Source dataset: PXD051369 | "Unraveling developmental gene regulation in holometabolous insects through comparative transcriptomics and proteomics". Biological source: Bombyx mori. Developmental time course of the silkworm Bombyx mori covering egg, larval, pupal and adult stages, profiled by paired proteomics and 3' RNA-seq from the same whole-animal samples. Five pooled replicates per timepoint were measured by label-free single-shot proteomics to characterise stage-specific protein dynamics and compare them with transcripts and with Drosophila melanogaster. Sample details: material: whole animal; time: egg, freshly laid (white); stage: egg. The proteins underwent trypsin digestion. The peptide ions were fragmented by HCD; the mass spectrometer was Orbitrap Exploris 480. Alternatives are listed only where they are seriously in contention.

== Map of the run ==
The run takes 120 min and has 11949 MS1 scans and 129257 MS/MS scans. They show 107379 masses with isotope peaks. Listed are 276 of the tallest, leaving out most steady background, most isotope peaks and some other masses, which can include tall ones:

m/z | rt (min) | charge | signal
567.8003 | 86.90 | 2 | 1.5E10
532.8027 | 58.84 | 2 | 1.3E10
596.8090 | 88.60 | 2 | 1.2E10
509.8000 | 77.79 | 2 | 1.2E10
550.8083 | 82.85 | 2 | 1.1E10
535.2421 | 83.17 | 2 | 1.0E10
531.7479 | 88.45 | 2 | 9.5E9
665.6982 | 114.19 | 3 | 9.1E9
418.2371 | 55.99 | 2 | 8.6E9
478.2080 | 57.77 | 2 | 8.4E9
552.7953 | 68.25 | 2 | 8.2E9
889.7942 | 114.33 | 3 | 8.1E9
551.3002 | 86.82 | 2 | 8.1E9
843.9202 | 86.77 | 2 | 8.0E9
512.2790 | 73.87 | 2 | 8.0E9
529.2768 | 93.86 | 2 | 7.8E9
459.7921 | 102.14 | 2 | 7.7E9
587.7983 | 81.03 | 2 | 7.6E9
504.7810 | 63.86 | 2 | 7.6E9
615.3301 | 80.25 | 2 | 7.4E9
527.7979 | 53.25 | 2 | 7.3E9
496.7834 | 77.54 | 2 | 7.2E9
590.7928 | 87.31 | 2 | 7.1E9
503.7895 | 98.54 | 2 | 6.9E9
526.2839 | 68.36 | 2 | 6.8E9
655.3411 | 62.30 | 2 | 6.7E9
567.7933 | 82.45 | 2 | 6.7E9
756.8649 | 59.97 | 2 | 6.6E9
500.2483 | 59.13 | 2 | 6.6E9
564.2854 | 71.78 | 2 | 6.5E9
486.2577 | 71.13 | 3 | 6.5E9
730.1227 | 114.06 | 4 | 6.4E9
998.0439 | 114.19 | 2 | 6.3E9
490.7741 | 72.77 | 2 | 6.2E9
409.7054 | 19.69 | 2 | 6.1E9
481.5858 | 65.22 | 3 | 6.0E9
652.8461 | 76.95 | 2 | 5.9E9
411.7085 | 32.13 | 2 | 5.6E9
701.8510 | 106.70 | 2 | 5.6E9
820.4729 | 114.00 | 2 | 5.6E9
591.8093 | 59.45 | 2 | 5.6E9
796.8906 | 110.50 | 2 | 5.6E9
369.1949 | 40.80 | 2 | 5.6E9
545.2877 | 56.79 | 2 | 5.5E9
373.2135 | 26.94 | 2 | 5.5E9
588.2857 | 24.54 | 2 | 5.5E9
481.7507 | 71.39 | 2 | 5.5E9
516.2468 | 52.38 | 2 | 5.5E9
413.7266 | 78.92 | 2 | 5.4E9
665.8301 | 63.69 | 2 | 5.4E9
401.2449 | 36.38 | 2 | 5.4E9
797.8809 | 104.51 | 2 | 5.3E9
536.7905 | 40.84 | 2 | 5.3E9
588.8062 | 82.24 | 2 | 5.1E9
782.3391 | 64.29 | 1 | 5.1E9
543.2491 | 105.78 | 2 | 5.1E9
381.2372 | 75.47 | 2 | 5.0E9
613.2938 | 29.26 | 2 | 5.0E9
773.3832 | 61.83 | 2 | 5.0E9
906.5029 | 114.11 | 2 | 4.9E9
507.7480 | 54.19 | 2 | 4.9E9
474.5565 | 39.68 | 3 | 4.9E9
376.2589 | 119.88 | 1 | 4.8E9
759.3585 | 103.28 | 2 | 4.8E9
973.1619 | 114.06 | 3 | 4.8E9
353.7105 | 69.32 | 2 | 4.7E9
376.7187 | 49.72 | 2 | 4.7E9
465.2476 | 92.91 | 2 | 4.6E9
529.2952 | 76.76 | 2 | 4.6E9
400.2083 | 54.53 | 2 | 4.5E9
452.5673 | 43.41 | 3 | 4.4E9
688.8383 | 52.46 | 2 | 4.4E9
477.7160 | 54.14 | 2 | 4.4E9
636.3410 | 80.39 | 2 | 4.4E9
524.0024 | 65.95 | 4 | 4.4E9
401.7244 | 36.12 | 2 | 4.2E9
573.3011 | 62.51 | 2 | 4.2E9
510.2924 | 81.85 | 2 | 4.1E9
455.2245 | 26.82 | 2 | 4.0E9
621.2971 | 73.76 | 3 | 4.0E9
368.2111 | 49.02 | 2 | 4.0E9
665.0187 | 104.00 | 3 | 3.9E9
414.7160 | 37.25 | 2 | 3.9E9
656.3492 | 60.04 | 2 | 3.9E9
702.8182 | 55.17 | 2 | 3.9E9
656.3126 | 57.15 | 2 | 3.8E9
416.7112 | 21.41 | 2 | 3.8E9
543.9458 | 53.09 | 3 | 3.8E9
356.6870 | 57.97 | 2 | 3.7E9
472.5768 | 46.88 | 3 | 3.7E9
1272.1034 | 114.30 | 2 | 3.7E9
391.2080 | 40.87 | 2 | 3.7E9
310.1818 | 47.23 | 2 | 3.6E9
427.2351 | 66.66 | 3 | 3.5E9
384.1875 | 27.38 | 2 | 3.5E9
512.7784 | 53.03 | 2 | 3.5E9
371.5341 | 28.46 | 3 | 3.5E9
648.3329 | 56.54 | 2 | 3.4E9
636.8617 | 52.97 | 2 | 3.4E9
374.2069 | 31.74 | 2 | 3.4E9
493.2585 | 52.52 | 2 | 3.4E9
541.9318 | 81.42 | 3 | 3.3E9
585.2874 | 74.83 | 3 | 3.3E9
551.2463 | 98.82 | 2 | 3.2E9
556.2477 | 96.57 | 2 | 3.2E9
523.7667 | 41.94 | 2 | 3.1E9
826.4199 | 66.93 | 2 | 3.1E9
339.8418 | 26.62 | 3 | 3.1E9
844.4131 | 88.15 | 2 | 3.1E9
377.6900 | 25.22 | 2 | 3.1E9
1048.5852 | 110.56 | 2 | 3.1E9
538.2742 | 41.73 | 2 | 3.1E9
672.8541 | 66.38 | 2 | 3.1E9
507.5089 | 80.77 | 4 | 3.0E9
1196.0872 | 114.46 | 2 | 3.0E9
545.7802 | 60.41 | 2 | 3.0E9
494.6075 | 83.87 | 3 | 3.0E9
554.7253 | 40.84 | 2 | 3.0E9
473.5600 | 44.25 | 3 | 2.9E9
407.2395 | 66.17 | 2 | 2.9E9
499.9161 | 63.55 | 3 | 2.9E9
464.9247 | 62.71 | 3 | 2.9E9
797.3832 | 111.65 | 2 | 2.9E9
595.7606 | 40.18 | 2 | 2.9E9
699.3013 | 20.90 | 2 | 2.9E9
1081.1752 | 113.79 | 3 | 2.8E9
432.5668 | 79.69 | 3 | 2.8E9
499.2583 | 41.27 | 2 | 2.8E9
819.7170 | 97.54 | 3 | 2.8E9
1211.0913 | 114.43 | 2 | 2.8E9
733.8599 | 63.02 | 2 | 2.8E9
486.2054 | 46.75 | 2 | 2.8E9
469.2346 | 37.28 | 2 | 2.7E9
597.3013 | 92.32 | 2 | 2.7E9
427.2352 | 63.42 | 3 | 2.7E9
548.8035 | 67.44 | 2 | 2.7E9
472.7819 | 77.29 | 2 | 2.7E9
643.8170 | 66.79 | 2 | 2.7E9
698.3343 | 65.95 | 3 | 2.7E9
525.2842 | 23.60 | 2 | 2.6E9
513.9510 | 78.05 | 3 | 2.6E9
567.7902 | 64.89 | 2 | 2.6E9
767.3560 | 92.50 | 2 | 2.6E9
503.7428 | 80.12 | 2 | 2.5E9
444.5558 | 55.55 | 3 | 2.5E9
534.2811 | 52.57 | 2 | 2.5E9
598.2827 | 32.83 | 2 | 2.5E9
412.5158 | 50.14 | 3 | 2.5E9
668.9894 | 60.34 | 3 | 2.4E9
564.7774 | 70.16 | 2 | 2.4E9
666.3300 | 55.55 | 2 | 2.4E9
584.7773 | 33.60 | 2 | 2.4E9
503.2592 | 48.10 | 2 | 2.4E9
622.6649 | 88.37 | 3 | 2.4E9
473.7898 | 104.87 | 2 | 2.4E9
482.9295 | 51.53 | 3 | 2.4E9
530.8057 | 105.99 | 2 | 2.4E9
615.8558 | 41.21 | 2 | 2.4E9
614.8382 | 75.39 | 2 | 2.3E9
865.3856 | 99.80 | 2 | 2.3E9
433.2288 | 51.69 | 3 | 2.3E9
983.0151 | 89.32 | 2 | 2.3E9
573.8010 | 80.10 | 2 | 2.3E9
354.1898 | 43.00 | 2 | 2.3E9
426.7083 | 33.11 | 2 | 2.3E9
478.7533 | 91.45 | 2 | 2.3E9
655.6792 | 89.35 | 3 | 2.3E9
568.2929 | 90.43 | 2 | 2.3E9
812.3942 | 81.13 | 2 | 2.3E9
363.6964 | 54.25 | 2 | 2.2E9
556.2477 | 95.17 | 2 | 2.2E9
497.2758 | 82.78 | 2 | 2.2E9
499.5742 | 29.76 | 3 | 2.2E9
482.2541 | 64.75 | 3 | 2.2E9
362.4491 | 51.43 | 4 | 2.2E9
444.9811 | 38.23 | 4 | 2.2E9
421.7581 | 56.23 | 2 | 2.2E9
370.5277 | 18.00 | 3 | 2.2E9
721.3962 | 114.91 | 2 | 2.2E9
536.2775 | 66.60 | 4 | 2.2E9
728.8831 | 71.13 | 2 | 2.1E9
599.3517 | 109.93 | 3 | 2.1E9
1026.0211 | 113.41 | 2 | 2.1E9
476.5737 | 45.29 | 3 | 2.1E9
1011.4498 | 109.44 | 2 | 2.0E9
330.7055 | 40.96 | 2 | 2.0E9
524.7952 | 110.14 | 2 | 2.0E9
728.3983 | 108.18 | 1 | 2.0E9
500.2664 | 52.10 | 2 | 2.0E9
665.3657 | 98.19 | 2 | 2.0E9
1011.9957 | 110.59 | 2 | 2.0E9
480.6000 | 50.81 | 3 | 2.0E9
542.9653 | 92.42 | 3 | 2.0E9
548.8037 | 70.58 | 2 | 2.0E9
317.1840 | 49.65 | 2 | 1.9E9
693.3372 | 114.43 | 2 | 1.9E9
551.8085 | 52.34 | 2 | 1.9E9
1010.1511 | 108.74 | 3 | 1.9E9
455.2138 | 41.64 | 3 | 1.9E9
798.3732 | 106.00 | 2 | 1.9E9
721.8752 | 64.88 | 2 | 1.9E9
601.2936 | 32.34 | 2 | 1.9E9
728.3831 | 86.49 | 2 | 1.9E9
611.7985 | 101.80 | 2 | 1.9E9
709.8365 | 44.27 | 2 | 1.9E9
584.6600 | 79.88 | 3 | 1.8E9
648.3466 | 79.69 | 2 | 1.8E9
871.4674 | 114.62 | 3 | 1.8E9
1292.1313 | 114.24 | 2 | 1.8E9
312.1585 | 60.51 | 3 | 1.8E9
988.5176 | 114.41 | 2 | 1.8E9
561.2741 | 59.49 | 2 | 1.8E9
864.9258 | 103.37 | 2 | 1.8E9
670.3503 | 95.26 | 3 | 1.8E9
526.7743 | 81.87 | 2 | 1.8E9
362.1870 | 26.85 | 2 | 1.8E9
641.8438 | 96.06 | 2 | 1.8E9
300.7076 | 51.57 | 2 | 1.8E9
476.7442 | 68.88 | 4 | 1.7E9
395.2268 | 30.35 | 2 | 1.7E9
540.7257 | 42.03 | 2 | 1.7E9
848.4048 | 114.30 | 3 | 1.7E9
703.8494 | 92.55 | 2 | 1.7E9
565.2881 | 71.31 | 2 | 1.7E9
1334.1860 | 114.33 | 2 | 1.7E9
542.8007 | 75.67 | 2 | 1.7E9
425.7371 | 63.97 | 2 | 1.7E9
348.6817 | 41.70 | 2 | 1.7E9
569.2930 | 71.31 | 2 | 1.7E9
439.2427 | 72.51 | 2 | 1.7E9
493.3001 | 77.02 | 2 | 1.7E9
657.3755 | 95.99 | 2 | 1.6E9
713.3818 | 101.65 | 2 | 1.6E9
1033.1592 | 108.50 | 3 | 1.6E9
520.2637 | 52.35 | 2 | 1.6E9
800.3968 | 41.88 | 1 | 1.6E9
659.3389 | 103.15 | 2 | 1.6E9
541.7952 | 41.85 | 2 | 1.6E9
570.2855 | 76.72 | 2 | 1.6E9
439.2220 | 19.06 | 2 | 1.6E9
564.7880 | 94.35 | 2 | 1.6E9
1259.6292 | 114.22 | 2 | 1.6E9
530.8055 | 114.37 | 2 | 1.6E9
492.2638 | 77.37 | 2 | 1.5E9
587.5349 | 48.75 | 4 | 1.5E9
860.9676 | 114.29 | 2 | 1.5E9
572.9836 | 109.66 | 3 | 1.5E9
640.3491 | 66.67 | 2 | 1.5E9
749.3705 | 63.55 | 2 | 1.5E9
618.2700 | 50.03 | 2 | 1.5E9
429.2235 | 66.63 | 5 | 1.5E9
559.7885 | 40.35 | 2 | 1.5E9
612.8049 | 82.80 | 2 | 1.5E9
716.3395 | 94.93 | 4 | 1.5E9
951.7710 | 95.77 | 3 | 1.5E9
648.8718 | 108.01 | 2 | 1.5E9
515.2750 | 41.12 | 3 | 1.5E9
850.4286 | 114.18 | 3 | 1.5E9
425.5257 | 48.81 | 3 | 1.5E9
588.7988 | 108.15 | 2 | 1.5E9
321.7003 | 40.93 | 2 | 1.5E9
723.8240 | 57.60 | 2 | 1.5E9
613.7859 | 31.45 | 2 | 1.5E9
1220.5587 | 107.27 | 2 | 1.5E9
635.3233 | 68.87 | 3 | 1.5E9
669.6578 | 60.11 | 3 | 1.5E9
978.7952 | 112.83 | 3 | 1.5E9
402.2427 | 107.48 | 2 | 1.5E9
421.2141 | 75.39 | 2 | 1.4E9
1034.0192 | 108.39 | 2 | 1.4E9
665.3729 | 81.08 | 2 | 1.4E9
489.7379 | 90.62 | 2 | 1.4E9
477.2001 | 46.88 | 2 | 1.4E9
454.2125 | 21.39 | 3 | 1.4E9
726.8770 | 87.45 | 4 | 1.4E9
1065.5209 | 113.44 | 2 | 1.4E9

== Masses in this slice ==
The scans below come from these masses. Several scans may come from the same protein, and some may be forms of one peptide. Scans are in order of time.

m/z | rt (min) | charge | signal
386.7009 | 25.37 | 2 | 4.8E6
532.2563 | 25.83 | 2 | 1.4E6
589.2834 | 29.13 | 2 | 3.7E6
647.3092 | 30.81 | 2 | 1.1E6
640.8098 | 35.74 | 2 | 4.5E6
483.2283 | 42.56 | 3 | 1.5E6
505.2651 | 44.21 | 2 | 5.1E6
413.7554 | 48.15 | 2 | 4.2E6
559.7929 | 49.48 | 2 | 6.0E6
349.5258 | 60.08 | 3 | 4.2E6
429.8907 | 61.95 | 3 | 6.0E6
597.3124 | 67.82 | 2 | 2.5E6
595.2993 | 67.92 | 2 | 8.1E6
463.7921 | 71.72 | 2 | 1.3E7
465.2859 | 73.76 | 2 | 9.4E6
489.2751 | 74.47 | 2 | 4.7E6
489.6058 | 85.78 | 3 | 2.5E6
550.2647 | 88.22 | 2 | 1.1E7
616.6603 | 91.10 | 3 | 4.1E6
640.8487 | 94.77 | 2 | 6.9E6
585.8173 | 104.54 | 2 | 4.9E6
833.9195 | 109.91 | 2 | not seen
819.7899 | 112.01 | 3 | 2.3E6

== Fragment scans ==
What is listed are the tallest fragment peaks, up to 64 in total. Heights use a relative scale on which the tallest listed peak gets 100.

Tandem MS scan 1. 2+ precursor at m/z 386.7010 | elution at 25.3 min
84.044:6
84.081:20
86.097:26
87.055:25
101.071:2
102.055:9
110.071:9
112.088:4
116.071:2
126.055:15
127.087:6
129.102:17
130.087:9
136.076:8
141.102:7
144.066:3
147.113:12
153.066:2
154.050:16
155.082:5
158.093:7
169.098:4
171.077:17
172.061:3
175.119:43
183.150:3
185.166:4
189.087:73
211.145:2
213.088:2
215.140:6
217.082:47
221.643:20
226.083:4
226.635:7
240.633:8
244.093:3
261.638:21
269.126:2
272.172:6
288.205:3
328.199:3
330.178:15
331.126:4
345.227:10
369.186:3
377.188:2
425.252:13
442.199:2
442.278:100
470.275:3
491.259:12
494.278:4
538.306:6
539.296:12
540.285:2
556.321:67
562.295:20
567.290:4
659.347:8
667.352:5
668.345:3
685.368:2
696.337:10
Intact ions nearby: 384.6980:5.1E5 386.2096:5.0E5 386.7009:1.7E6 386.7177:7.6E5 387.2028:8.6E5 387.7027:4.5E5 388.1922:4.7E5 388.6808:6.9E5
ID: SENPGLR
Confidence: good, 95%
Protein: Mobility group protein 1B (100101161, Q1HQ86)
Peak annotations: {"y4": 442.28, "a2": 189.09, "y5": 556.32, "b2": 217.08, "y1": 175.12, "L/I immonium": 86.10, "N immonium": 87.06, "y4++": 221.64, "y4-NH3": 425.25, "y5-NH3": 539.30, "y3": 345.23, "E immonium": 102.06, "y1-NH3": 158.09, "int(PG-CO)": 127.09, "E-H2O immonium": 84.04, "int(PG)": 155.08, "y6-H2O": 667.35, "R-NH3 immonium": 112.09, "int(EN-H2O)": 226.08, "b3": 331.13, "y2": 288.21, "y3-NH3": 328.20, "int(EN)": 244.09, "y6-NH3": 668.35, "y6": 685.37, "int(NPG)": 269.13}

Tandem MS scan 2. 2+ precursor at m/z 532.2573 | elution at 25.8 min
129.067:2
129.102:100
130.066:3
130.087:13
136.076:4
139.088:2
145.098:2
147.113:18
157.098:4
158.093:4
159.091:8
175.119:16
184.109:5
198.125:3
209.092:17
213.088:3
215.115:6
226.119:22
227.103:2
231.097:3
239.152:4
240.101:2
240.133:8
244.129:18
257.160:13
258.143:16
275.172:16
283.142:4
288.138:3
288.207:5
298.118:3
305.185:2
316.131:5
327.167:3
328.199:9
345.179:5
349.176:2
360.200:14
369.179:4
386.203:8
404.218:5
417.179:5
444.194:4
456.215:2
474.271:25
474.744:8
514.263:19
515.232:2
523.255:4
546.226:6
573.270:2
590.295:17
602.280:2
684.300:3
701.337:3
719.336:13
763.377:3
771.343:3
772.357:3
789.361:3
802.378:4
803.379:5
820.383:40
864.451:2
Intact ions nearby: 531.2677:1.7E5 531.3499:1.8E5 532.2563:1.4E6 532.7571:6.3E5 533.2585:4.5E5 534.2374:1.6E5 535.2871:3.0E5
ID: DKTEWEQK
Confidence: firm, 99%
Protein: Mobility group protein 1B (100101161, Q1HQ86)
Peak annotations: {"y1-H2O": 129.10, "y6": 820.38, "b2-H2O": 226.12, "y1": 147.11, "b2": 244.13, "y4": 590.30, "y2-NH3": 258.14, "y2": 275.17, "y2-H2O": 257.16, "y1-NH3": 130.09, "y5": 719.34, "W immonium": 159.09, "y3-H2O": 386.20, "y7++": 474.74, "y3": 404.22, "b3": 345.18, "int(EW)": 316.13, "int(TEW)": 417.18, "y6-H2O": 802.38, "prec-H2O++": 523.26, "int(TE-H2O)": 213.09, "int(EW-CO)": 288.14, "b3-H2O": 327.17, "int(EW-H2O)": 298.12, "int(TE)": 231.10, "b2-NH3": 227.10, "b4-H2O": 456.22, "y4-NH3": 573.27}

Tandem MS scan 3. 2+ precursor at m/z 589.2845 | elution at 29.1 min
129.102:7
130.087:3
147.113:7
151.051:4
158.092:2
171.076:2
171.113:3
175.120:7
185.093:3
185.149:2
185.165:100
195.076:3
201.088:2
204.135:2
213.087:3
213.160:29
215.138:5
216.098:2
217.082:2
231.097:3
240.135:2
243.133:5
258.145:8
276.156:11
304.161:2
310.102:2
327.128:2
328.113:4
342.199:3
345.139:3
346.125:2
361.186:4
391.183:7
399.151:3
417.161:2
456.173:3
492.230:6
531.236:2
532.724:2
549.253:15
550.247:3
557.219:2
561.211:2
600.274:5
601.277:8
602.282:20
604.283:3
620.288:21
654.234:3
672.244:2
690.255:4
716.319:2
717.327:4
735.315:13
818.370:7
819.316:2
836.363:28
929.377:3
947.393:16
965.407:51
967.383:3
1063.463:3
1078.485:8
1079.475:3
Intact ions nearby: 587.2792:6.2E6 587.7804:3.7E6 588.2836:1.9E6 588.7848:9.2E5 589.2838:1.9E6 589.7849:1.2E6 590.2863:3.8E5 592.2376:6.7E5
ID: VIETDAGTDEK
Confidence: firm, 99%
Protein: Importin N-terminal domain-containing protein (A0A8R2C974)
Peak annotations: {"a2": 185.17, "y9": 965.41, "b2": 213.16, "y8": 836.36, "y6": 620.29, "y6-H2O": 602.28, "y9-H2O": 947.39, "y5": 549.25, "y7": 735.32, "y2": 276.16, "y2-H2O": 258.15, "y10": 1078.49, "y1": 147.11, "y3": 391.18, "y1-H2O": 129.10, "y4": 492.23, "int(IE)": 243.13, "int(IE-CO)": 215.14, "int(ETD-H2O)": 328.11, "y1-NH3": 130.09, "b3": 342.20, "int(ET)": 231.10, "int(TDAG)": 345.14, "int(ET-H2O)": 213.09, "y5-H2O": 531.24, "int(ETD)": 346.13, "int(ETDA)": 417.16, "int(TD)": 217.08}

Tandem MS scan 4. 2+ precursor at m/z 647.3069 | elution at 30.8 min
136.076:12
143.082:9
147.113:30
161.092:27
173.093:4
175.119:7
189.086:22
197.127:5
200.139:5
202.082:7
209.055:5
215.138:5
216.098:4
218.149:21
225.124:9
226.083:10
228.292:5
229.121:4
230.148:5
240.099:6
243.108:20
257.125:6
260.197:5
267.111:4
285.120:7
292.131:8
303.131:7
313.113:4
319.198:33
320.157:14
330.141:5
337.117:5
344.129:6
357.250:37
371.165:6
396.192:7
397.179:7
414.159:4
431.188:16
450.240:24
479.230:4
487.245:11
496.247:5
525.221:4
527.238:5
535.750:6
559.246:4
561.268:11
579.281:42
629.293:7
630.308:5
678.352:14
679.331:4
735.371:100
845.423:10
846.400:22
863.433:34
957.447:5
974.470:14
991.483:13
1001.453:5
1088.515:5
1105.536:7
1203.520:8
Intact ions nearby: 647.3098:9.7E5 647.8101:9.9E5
ID: TSNQQGVEMTAK
Confidence: firm, 99%
Protein: Importin N-terminal domain-containing protein (A0A8R2C974)
Peak annotations: {"y7": 735.37, "y5": 579.28, "y8": 863.43, "y3": 319.20, "y1": 147.11, "a2": 161.09, "y4": 450.24, "y8-NH3": 846.40, "b2": 189.09, "y2": 218.15, "int(NQ)": 243.11, "b4": 431.19, "y9-NH3": 974.47, "y6": 678.35, "y9": 991.48, "y5-H2O": 561.27, "y9-H2O++": 487.25, "y8-H2O": 845.42, "int(SN)": 202.08, "b3-H2O": 285.12, "y10": 1105.54, "b3": 303.13, "int(QQ)": 257.13, "int(NQQ)": 371.17, "int(SNQ)": 330.14, "y2-H2O": 200.14, "y9++": 496.25, "y10-NH3": 1088.52, "b5": 559.25, "int(TA)": 173.09, "int(VE)": 229.12, "b4-NH3": 414.16}

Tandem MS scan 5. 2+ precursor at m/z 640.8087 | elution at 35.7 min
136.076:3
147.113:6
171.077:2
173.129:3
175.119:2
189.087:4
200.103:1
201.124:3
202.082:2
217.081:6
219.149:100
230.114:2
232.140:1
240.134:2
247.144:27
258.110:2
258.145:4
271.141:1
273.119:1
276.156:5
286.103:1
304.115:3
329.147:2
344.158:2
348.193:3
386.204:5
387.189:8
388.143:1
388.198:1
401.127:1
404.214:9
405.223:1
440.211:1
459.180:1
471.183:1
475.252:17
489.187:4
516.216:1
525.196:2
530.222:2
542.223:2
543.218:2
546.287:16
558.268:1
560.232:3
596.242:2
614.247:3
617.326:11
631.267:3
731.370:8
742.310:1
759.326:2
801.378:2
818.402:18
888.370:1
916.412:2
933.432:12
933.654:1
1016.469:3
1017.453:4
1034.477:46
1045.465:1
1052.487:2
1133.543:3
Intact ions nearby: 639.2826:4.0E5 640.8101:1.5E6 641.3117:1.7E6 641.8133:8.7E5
ID: FVTDSNAAAQEK
Confidence: firm, 99%
Protein: TOG domain-containing protein (A0A8R2C6M2)
Peak annotations: {"a2": 219.15, "y10": 1034.48, "b2": 247.14, "y8": 818.40, "y4": 475.25, "y5": 546.29, "y9": 933.43, "y6": 617.33, "y3": 404.21, "y7": 731.37, "y3-NH3": 387.19, "int(TD)": 217.08, "y1": 147.11, "y2": 276.16, "y3-H2O": 386.20, "y2-H2O": 258.15, "y10-NH3": 1017.45, "int(TD-CO)": 189.09, "int(VT)": 201.12, "y10-H2O": 1016.47, "int(VT-CO)": 173.13, "int(TDS)": 304.12, "y11": 1133.54, "b3": 348.19, "int(QE-CO)": 230.11, "int(SNAA)": 344.16, "int(AQE)": 329.15, "y8-NH3": 801.38, "int(QE)": 258.11, "int(SN)": 202.08, "int(AAQ)": 271.14, "int(SNA)": 273.12, "int(TDS-H2O)": 286.10, "y11-H2O++": 558.27, "int(AQ)": 200.10}

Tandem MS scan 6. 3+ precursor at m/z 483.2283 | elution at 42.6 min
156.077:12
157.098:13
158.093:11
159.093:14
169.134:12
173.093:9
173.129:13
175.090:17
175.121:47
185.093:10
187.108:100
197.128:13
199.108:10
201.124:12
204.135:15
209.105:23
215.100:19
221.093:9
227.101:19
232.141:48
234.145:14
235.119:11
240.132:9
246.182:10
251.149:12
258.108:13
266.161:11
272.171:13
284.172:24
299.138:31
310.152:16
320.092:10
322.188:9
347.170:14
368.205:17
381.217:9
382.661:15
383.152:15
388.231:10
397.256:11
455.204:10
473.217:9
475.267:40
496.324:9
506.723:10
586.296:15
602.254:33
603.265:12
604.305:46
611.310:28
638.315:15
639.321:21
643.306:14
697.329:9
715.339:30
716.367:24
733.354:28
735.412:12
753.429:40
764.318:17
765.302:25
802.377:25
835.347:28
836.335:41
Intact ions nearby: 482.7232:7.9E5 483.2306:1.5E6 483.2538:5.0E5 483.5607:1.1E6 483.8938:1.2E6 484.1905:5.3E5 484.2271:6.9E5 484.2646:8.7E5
ID: AHTYELEESNVR
Confidence: good, 90%
Protein: Septin (101740267, A0A8R2ANW9)
Peak annotations: {"y1": 175.12, "y5": 604.31, "y4": 475.27, "b5": 602.25, "b6": 715.34, "y6": 733.35, "b2": 209.11, "b3": 310.15, "y5-H2O": 586.30, "y1-NH3": 158.09, "b4-H2O": 455.20, "y3": 388.23, "b6-H2O": 697.33, "b4": 473.22}

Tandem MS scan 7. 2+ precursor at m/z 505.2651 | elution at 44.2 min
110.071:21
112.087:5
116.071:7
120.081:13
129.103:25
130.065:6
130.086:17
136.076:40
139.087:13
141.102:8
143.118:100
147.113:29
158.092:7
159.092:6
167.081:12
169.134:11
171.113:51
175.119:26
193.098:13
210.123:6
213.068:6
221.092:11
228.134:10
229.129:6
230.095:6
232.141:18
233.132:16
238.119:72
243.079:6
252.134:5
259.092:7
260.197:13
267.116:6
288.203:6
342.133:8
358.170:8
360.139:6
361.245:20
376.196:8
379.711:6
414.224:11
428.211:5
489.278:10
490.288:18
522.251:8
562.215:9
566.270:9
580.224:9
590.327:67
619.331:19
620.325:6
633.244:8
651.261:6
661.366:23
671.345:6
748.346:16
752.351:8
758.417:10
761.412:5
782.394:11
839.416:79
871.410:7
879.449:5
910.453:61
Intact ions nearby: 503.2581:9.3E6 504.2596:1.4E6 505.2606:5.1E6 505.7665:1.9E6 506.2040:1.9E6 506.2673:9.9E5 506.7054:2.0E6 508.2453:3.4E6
ID: VAGYEETIK
Confidence: firm, 99%
Protein: TOG domain-containing protein (A0A8R2C6M2)
Peak annotations: {"a2": 143.12, "y7": 839.42, "y8": 910.45, "b2": 171.11, "Y immonium": 136.08, "y1": 147.11, "y1-H2O": 129.10, "y3": 361.25, "y5": 619.33, "y4": 490.29, "y1-NH3": 130.09, "y2": 260.20, "int(GY-CO)": 193.10, "y6": 782.39, "int(GY)": 221.09, "b3": 228.13, "int(EE)": 259.09, "b3-H2O": 210.12, "int(EET)": 360.14}

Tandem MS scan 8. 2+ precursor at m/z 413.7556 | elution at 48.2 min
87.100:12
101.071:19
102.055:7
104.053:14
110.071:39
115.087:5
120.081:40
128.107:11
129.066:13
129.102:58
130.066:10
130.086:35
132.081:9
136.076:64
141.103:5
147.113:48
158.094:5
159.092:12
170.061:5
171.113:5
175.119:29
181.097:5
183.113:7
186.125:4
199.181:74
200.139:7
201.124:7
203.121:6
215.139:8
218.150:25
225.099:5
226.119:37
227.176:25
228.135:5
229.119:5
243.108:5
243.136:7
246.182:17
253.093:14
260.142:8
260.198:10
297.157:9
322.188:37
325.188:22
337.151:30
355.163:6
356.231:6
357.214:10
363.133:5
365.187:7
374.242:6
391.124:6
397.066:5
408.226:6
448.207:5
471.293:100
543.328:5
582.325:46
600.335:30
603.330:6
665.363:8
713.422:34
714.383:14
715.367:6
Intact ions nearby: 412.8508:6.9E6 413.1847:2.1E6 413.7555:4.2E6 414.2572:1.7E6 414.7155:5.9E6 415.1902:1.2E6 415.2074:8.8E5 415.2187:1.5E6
ID: ILEPQVK
Confidence: good, 95%
Protein: Importin N-terminal domain-containing protein (A0A8R2C974)
Peak annotations: {"y4": 471.29, "a2": 199.18, "y1-H2O": 129.10, "y1": 147.11, "y5-H2O": 582.33, "y1-NH3": 130.09, "y6": 713.42, "int(EPQ-H2O)": 337.15, "y5": 600.34, "b2": 227.18, "int(PQV)": 325.19, "Q immonium": 101.07, "y2": 246.18, "y6++": 357.21, "E immonium": 102.06, "y3": 374.24, "int(EPQ)": 355.16, "y3-H2O": 356.23}

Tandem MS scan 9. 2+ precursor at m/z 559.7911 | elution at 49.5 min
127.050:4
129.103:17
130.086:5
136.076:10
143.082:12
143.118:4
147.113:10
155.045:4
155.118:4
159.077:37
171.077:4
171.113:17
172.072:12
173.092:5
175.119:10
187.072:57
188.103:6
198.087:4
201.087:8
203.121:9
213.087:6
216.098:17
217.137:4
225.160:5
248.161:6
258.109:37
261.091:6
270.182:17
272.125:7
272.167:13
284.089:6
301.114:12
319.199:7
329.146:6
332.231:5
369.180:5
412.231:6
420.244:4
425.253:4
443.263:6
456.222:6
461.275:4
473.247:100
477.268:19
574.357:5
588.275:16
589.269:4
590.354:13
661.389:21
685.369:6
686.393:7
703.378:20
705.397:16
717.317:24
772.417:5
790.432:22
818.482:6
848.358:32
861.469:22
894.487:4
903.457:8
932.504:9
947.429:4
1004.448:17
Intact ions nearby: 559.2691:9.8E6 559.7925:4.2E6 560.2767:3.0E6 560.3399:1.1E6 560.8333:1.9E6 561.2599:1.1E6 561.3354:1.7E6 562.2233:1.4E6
ID: DAAAEALGTATK
Confidence: firm, 99%
Protein: TOG domain-containing protein (A0A8R2C6M2)
Peak annotations: {"b2": 187.07, "b3": 258.11, "a2": 159.08, "y8": 790.43, "y9": 861.47, "y7": 661.39, "y5": 477.27, "y1-H2O": 129.10, "y6": 590.35, "y1": 147.11, "y10": 932.50, "int(AAE)": 272.13, "y3": 319.20, "y2": 248.16, "b4": 329.15, "y8-H2O": 772.42, "y1-NH3": 130.09, "y4": 420.24}
Probably co-isolated: LGVMEDPSNR, 2+, precursor 559.27. Ions: b2 171.11, y1 175.12, b3 270.18, y4 473.25, y5 588.28, y6 717.32, y7 848.36, y8 947.43, y9 1004.45

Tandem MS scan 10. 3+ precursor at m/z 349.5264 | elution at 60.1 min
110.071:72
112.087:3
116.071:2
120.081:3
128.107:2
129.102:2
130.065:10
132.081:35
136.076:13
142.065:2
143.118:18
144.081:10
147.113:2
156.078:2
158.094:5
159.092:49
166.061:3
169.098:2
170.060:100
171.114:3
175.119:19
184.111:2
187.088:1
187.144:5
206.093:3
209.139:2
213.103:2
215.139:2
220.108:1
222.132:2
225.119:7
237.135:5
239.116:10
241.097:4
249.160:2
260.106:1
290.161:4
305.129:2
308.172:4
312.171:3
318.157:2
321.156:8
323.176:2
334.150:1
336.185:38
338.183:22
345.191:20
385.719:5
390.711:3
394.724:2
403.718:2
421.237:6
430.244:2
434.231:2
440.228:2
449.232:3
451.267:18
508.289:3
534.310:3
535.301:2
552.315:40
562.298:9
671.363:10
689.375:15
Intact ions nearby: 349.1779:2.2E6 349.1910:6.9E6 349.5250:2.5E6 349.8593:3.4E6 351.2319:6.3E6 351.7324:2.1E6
ID: WAVHTLYR isolated at M+1
Confidence: firm, 99%
Protein: Importin N-terminal domain-containing protein (A0A8R2C974)
Peak annotations: {"H immonium": 110.07, "W immonium": 159.09, "y4": 552.32, "y5-H2O++": 336.19, "y2": 338.18, "y5++": 345.19, "y1": 175.12, "int(AV-CO)": 143.12, "y3": 451.27, "y5": 689.38, "Y immonium": 136.08, "int(HT)": 239.12, "y5-H2O": 671.36, "y2-NH3": 321.16, "y7-H2O++": 421.24, "y1-NH3": 158.09, "int(VH)": 237.14, "int(TL-CO)": 187.14, "y6-H2O++": 385.72, "int(AVH)": 308.17, "y4-H2O": 534.31, "int(AV)": 171.11, "R-NH3 immonium": 112.09, "y7++": 430.24, "y6++": 394.72, "int(TL)": 215.14, "int(VH-CO)": 209.14}

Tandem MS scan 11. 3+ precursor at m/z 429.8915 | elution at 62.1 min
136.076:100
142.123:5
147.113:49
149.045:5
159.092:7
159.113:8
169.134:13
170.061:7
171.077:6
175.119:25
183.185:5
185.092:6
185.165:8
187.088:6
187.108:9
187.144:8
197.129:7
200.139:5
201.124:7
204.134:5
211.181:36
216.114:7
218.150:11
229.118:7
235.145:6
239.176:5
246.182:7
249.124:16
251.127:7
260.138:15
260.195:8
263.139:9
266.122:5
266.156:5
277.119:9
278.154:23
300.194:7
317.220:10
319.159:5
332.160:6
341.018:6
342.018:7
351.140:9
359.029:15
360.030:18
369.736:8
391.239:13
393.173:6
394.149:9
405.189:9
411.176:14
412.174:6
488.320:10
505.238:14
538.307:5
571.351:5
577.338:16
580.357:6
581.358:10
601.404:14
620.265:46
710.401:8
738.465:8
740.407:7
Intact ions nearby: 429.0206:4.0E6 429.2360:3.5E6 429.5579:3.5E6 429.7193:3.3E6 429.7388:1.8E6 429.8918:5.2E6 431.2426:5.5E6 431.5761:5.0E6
ID: none found

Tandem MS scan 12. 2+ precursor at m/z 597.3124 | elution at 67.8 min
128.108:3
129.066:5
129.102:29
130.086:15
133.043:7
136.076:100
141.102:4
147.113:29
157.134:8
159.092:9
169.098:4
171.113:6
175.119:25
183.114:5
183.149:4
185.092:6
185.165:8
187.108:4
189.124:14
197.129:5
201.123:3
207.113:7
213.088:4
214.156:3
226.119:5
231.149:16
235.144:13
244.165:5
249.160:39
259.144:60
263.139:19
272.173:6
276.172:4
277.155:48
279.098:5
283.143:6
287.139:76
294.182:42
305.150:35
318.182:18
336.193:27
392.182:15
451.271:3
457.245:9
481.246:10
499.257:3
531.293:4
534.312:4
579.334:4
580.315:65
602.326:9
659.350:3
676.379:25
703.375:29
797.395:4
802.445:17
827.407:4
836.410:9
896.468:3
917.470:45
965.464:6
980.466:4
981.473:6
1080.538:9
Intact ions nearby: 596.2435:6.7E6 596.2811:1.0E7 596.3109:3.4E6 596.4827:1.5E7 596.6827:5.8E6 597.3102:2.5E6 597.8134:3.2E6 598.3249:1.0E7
ID: LYDVTANIER
Confidence: firm, 99%
Protein: Mitotic checkpoint protein BUB3 (101738254, A0A8R1WI14)
Peak annotations: {"Y immonium": 136.08, "y2-NH3": 287.14, "b2-H2O": 259.14, "b2": 277.16, "y8": 917.47, "a2": 249.16, "y6": 703.38, "y1": 175.12, "y7": 802.45, "b3": 392.18, "y9": 1080.54, "y5": 602.33, "int(VT-H2O)": 183.11, "int(YD)": 279.10, "y4": 531.29, "int(VT)": 201.12}

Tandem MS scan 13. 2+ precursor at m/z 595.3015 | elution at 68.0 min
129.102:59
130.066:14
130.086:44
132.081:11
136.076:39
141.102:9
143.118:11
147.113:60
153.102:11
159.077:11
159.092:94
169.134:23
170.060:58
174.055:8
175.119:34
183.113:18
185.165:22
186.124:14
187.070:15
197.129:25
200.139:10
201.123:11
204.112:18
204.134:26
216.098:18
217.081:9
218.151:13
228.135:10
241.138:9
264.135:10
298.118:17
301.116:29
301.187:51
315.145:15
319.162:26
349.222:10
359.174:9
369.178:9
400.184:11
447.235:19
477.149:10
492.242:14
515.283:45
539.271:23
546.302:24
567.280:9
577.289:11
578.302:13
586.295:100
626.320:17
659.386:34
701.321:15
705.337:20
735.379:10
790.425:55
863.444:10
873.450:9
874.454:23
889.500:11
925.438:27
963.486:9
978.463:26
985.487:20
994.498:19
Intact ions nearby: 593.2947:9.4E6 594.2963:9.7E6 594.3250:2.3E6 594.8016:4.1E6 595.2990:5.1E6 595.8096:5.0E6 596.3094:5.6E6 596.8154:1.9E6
ID: DANVMLVASGGR
Confidence: firm, 99%
Protein: TOG domain-containing protein (A0A8R2C6M2)
Peak annotations: {"prec-H2O++": 586.30, "y8": 790.43, "y1": 175.12, "y7": 659.39, "b3": 301.12, "y6": 546.30, "y5": 447.24, "int(ASG)": 216.10, "b2": 187.07, "b4": 400.18, "a2": 159.08, "y9": 889.50, "y4-NH3": 359.17}

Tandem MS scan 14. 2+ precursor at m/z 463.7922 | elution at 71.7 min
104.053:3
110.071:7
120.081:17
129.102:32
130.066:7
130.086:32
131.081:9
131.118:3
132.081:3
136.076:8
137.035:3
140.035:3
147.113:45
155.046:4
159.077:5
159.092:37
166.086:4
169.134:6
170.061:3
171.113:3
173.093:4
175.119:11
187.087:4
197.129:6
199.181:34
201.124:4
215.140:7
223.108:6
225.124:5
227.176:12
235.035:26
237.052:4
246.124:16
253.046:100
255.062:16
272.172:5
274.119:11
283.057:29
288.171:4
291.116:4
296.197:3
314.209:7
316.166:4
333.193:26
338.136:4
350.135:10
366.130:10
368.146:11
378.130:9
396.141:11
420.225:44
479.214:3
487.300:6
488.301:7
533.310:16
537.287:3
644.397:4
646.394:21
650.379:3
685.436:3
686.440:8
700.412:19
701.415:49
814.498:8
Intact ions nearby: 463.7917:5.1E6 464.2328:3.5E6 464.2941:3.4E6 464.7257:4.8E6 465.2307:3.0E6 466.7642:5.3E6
ID: LLGGVAAGLR
Confidence: good, 90%
Protein: TOG domain-containing protein (A0A8R2C6M2)
Peak annotations: {"a2": 199.18, "y8": 700.41, "b2": 227.18, "y1": 175.12, "y5": 487.30}

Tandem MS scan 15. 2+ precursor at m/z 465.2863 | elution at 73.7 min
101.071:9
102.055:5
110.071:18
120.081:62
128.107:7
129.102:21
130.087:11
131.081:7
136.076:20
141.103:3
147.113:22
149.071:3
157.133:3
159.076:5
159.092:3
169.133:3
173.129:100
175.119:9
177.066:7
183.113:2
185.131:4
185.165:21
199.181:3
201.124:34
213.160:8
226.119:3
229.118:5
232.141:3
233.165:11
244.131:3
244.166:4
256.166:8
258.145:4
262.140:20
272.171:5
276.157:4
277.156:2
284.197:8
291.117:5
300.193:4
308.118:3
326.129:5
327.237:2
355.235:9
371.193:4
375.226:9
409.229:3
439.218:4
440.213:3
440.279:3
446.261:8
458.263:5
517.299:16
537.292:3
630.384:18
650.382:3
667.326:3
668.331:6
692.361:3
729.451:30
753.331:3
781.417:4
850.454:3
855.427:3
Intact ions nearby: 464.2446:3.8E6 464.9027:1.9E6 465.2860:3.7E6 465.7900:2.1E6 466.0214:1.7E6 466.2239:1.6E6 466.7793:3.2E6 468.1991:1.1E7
ID: TVVLAALDK
Confidence: firm, 99%
Protein: TOG domain-containing protein (A0A8R2C6M2)
Peak annotations: {"a2": 173.13, "b2": 201.12, "y7": 729.45, "y1": 147.11, "y1-H2O": 129.10, "int(VL-CO)": 185.17, "y2": 262.14, "y6": 630.38, "y5": 517.30, "y1-NH3": 130.09, "int(VLAA)": 355.24, "y3": 375.23, "int(LAA)": 256.17, "y4": 446.26, "int(VLA)": 284.20, "int(VL)": 213.16, "int(LD)": 229.12, "int(AALD)": 371.19, "b3": 300.19, "y2-H2O": 244.13, "b2-H2O": 183.11}

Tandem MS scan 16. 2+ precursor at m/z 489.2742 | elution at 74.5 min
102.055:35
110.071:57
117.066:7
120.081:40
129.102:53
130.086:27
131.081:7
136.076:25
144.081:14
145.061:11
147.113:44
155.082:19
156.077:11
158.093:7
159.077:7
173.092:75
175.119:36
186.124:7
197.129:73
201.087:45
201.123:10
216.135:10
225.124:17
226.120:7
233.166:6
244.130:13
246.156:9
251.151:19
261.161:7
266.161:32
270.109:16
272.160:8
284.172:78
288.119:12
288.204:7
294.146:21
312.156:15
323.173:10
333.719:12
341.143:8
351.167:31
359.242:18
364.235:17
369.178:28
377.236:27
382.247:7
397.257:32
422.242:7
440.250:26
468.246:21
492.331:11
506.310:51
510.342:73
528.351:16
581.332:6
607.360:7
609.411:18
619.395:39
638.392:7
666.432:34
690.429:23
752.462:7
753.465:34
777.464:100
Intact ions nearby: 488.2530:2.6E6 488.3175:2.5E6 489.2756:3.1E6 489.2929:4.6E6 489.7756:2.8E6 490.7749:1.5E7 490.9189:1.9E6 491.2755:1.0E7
ID: AESALFLAR
Confidence: firm, 99%
Protein: TOG domain-containing protein (A0A8R2C6M2)
Peak annotations: {"y7": 777.46, "a2": 173.09, "y4": 506.31, "b2": 201.09, "F immonium": 120.08, "y5": 619.40, "y1": 175.12, "E immonium": 102.06, "y6": 690.43, "y3": 359.24, "b3-H2O": 270.11, "b3": 288.12, "y2": 246.16, "int(SAL)": 272.16, "b4-H2O": 341.14, "y1-NH3": 158.09}

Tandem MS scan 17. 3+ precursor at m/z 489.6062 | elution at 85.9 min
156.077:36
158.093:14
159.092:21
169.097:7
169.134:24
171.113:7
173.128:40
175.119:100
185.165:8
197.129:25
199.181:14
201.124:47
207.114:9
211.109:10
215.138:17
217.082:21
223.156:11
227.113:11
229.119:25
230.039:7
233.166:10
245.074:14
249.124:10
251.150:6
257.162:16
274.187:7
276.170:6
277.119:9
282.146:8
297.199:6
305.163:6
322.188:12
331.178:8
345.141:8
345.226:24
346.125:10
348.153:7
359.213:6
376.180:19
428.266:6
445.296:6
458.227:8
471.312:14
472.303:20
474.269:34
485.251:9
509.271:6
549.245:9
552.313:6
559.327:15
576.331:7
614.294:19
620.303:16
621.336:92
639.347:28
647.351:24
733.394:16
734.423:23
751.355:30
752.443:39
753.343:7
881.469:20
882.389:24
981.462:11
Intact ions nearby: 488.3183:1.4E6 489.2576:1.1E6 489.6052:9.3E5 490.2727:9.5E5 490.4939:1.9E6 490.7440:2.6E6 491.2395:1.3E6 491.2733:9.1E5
ID: FKSEQLLFEAVR
Confidence: firm, 99%
Protein: Importin N-terminal domain-containing protein (A0A8R2C974)
Peak annotations: {"y1": 175.12, "y5": 621.34, "y4": 474.27, "y3": 345.23, "y6": 734.42, "b5": 620.30, "b6": 733.39, "y2-NH3": 257.16, "y1-NH3": 158.09, "int(SEQ)": 345.14, "int(SEQL)": 458.23, "y2": 274.19, "int(FEA)": 348.15, "b2": 276.17}

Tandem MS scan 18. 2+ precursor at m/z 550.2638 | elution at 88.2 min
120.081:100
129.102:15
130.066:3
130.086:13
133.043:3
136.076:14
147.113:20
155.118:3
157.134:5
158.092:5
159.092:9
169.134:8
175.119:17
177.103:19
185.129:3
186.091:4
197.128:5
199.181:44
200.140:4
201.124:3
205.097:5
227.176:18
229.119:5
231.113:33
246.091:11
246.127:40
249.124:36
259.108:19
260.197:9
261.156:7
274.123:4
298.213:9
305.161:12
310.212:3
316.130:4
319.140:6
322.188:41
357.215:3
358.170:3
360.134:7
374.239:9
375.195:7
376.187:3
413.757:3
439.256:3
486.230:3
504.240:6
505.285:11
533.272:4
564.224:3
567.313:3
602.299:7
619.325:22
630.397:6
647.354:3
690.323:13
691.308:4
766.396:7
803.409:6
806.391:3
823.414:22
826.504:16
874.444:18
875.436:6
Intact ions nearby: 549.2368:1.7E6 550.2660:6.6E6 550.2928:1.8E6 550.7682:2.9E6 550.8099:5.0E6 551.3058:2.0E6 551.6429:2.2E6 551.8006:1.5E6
ID: EFGFNMNIK
Confidence: firm, 99%
Protein: TOG domain-containing protein (A0A8R2C6M2)
Peak annotations: {"F immonium": 120.08, "a2": 249.12, "y5": 619.33, "y7": 823.41, "y1": 147.11, "b2-H2O": 259.11, "y1-H2O": 129.10, "y1-NH3": 130.09, "y4": 505.29, "y3": 374.24, "y2": 260.20, "y5-NH3": 602.30, "y6": 766.40, "int(NMN)": 360.13, "int(GFN)": 319.14, "b3-H2O": 316.13, "y7-NH3": 806.39, "y3-NH3": 357.22}
Probably co-isolated: LIALWENNK, 2+, precursor 550.81. Ions: b2 227.18, y2 261.16, b3 298.21, y4 504.24, y5 690.32, y6 803.41, y7 874.44

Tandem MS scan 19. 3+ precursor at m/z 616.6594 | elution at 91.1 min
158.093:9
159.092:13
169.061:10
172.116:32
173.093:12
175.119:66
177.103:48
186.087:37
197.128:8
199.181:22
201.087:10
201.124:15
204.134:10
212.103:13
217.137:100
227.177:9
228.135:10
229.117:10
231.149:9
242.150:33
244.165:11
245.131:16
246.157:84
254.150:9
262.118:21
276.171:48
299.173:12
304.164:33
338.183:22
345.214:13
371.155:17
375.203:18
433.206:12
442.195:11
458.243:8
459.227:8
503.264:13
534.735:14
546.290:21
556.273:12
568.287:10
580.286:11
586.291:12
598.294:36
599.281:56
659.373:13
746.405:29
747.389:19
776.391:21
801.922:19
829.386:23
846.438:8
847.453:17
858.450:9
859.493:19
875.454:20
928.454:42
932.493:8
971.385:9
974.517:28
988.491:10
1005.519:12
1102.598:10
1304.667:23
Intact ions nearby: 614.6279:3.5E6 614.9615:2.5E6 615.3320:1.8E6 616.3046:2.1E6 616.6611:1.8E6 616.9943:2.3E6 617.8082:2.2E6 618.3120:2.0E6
ID: MIGQISDKDLSLLEER isolated at M+1
Confidence: firm, 99%
Protein: TOG domain-containing protein (A0A8R2C6M2)
Peak annotations: {"a2": 217.14, "y1": 175.12, "y2": 304.16, "y6": 746.41, "y8": 974.52, "y11": 1304.67, "y4": 546.29, "y14++": 801.92, "y7": 859.49, "b2": 245.13, "y5": 659.37, "int(IGQ)": 299.17, "y3": 433.21, "b11-NH3++": 586.29, "b9": 988.49, "y9": 1102.60, "y15++": 858.45, "y1-NH3": 158.09}

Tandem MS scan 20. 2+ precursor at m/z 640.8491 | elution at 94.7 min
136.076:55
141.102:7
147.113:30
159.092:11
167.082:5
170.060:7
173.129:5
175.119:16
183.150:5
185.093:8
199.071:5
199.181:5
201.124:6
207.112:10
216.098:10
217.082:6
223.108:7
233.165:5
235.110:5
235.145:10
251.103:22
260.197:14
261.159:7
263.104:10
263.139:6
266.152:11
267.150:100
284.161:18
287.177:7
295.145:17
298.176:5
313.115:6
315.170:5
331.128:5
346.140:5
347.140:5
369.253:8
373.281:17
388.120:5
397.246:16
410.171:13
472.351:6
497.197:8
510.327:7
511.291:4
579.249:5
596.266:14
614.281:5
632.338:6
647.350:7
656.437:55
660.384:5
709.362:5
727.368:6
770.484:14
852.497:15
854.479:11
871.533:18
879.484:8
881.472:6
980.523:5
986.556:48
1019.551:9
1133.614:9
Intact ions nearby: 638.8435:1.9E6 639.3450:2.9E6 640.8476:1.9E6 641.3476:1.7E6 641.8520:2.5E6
ID: FFDTNPSVILK
Confidence: firm, 99%
Protein: TOG domain-containing protein (A0A8R2C6M2)
Peak annotations: {"a2": 267.15, "y6": 656.44, "y9": 986.56, "y1": 147.11, "y8": 871.53, "int(PSV)": 284.16, "b2": 295.15, "y3": 373.28, "int(PSVI)": 397.25, "y7": 770.48, "y2": 260.20, "b3": 410.17, "int(PSV-H2O)": 266.15, "int(FD)": 263.10, "int(TN)": 216.10, "y10": 1133.61, "int(PS)": 185.09, "int(PSVIL)": 510.33, "int(DTN-H2O)": 313.12, "prec-NH3++": 632.34, "int(DT)": 217.08, "y4": 472.35, "int(DTN)": 331.13, "int(FD-CO)": 235.11, "int(DT-H2O)": 199.07, "int(PS-H2O)": 167.08}

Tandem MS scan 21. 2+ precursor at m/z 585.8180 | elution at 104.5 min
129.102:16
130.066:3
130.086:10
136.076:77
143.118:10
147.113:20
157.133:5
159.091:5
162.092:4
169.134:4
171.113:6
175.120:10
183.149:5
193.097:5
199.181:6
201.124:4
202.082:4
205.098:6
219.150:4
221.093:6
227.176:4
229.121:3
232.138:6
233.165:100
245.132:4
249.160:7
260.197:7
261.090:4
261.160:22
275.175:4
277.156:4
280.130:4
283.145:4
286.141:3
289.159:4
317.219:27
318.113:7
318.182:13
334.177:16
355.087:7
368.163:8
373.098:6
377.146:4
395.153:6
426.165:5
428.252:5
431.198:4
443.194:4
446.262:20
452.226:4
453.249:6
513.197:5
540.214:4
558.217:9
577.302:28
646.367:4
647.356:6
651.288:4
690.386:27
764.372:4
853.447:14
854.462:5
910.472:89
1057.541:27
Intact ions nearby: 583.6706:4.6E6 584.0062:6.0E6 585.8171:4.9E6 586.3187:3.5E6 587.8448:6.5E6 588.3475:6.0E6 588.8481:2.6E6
ID: LFGYLMEGLK
Confidence: firm, 99%
Protein: TOG domain-containing protein (A0A8R2C6M2)
Peak annotations: {"a2": 233.17, "y8": 910.47, "Y immonium": 136.08, "y5": 577.30, "y9": 1057.54, "y3": 317.22, "y6": 690.39, "b2": 261.16, "y1": 147.11, "y4": 446.26, "int(GYL)": 334.18, "y1-H2O": 129.10, "y7": 853.45, "b3": 318.18, "y1-NH3": 130.09, "int(GL-CO)": 143.12, "int(FGY)": 368.16, "int(MEG)": 318.11, "int(YL-CO)": 249.16, "y2": 260.20, "int(GL)": 171.11, "int(GY)": 221.09, "int(FG)": 205.10, "int(GY-CO)": 193.10, "y4-H2O": 428.25, "int(LMEG)": 431.20, "y5++": 289.16, "int(ME)": 261.09, "int(LM)": 245.13, "int(YL)": 277.16}

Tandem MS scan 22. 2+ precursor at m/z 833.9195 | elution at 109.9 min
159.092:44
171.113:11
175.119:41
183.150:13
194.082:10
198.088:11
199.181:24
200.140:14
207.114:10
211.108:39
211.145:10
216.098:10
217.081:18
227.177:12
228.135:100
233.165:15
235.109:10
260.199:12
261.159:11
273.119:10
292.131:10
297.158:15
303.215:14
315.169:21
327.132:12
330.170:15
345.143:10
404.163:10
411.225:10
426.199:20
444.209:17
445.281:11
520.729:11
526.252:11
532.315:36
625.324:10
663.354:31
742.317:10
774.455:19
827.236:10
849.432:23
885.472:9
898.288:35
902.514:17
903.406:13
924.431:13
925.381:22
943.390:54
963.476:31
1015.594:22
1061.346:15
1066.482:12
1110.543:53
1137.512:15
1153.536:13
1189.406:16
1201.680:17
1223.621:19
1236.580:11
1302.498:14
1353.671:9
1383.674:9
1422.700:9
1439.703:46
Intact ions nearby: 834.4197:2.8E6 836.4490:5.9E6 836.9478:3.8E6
ID: VQSEIFNWMSNAIK
Confidence: firm, 99%
Protein: TOG domain-containing protein (A0A8R2C6M2)
Peak annotations: {"b2": 228.14, "y9": 1110.54, "y12": 1439.70, "W immonium": 159.09, "b2-NH3": 211.11, "y5": 532.32, "y6": 663.35, "y8": 963.48, "y7": 849.43, "b3": 315.17, "b4-H2O": 426.20, "y10": 1223.62, "int(SE)": 217.08, "b4": 444.21, "int(SEI)": 330.17, "b3-H2O": 297.16, "int(IF-CO)": 233.17, "a2": 200.14, "int(QSE-H2O)": 327.13, "y2": 260.20, "int(IF)": 261.16, "int(QS-H2O)": 198.09, "y4": 445.28, "int(SNA)": 273.12, "int(QS)": 216.10, "int(QSE)": 345.14, "int(MSNA)": 404.16, "y12-NH3": 1422.70}
Probably co-isolated: DNIHDFSNPLIVAYYDVDYTK, 3+, precursor 834.73. Ions: y3 411.23, y4 526.25, y5 625.32, b6 742.32, b8 943.39, y8 1066.48, y9 1137.51, b10 1153.54, y10 1236.58

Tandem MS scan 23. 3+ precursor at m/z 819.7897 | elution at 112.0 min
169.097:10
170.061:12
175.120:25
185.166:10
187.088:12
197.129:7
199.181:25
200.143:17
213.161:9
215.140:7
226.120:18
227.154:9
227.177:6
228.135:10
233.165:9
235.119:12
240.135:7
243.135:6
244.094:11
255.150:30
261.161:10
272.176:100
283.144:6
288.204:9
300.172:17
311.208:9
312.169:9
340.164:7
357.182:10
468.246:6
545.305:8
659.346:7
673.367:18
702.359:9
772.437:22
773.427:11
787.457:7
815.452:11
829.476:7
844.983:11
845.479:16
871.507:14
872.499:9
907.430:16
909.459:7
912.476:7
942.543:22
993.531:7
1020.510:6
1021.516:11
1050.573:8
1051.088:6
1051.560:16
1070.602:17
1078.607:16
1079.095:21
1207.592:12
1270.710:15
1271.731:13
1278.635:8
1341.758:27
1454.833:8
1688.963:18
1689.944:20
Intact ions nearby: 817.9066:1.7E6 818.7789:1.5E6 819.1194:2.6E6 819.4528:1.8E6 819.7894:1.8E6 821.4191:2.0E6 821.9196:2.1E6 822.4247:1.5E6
ID: WIGPAIEPHIASLQAVVQQELR isolated at M+2
Confidence: firm, 99%
Protein: TOG domain-containing protein (A0A8R2C6M2)
Peak annotations: {"a2": 272.18, "y12": 1341.76, "y1": 175.12, "y6": 772.44, "y8": 942.54, "y15": 1688.96, "y5": 673.37, "int(GPA)": 226.12, "b2": 300.17, "y9": 1070.60, "y20++": 1078.61, "y15++ 13C": 845.48, "y11": 1270.71, "y7": 871.51, "int(PH)": 235.12, "y15++": 844.98, "int(VQ)": 228.14, "int(PA)": 169.10, "y2": 288.20, "y13": 1454.83, "y4": 545.31, "y14-H2O++": 787.46, "int(IE-CO)": 215.14, "int(IE)": 243.14}

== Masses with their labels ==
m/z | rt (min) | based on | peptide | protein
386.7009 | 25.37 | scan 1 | SENPGLR | Mobility group protein 1B (Q1HQ86)
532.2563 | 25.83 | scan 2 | DKTEWEQK | Mobility group protein 1B (Q1HQ86)
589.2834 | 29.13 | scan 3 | VIETDAGTDEK | Importin N-terminal domain-containing protein (A0A8R2C974)
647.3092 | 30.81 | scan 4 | TSNQQGVEMTAK | Importin N-terminal domain-containing protein (A0A8R2C974)
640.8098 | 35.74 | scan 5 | FVTDSNAAAQEK | TOG domain-containing protein (A0A8R2C6M2)
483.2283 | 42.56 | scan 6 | AHTYELEESNVR | Septin (A0A8R2ANW9)
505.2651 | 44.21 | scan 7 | VAGYEETIK | TOG domain-containing protein (A0A8R2C6M2)
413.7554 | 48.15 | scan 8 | ILEPQVK | Importin N-terminal domain-containing protein (A0A8R2C974)
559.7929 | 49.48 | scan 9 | DAAAEALGTATK | TOG domain-containing protein (A0A8R2C6M2)
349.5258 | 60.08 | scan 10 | WAVHTLYR isolated at M+1 | Importin N-terminal domain-containing protein (A0A8R2C974)
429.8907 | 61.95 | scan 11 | unlabelled | -
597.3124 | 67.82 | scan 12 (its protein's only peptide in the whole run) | LYDVTANIER | Mitotic checkpoint protein BUB3 (A0A8R1WI14) (rests on one peptide)
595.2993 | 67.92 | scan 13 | DANVMLVASGGR | TOG domain-containing protein (A0A8R2C6M2)
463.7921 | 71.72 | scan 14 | LLGGVAAGLR | TOG domain-containing protein (A0A8R2C6M2)
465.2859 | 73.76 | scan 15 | TVVLAALDK | TOG domain-containing protein (A0A8R2C6M2)
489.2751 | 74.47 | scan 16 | AESALFLAR | TOG domain-containing protein (A0A8R2C6M2)
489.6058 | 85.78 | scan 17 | FKSEQLLFEAVR | Importin N-terminal domain-containing protein (A0A8R2C974)
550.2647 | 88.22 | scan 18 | EFGFNMNIK | TOG domain-containing protein (A0A8R2C6M2)
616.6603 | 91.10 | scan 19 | MIGQISDKDLSLLEER isolated at M+1 | TOG domain-containing protein (A0A8R2C6M2)
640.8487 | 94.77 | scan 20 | FFDTNPSVILK | TOG domain-containing protein (A0A8R2C6M2)
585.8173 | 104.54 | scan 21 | LFGYLMEGLK | TOG domain-containing protein (A0A8R2C6M2)
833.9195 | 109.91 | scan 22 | VQSEIFNWMSNAIK | TOG domain-containing protein (A0A8R2C6M2)
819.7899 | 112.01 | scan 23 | WIGPAIEPHIASLQAVVQQELR isolated at M+2 | TOG domain-containing protein (A0A8R2C6M2)

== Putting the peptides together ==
- Scans 1 and 2: 2 peptides of Mobility group protein 1B (100101161, Q1HQ86). These scans cover residues 25-31 and 48-55 of its 119 residues.
- Scans 3, 4, 8, 10 and 17: 5 peptides of Importin N-terminal domain-containing protein (A0A8R2C974). These scans cover residues 263-270, 490-501, 536-542, 593-603 and 923-934 of its 1050 residues.
- Scans 5, 7, 9, 13, 14, 15, 16, 18, 19, 20, 21, 22 and 23: 13 peptides of TOG domain-containing protein (A0A8R2C6M2). These scans cover residues 30-38, 61-72, 199-220, 338-359, 421-429, 464-475, 715-737, 1060-1068, 1225-1235, 1297-1306 and 1375-1390 of its 2018 residues.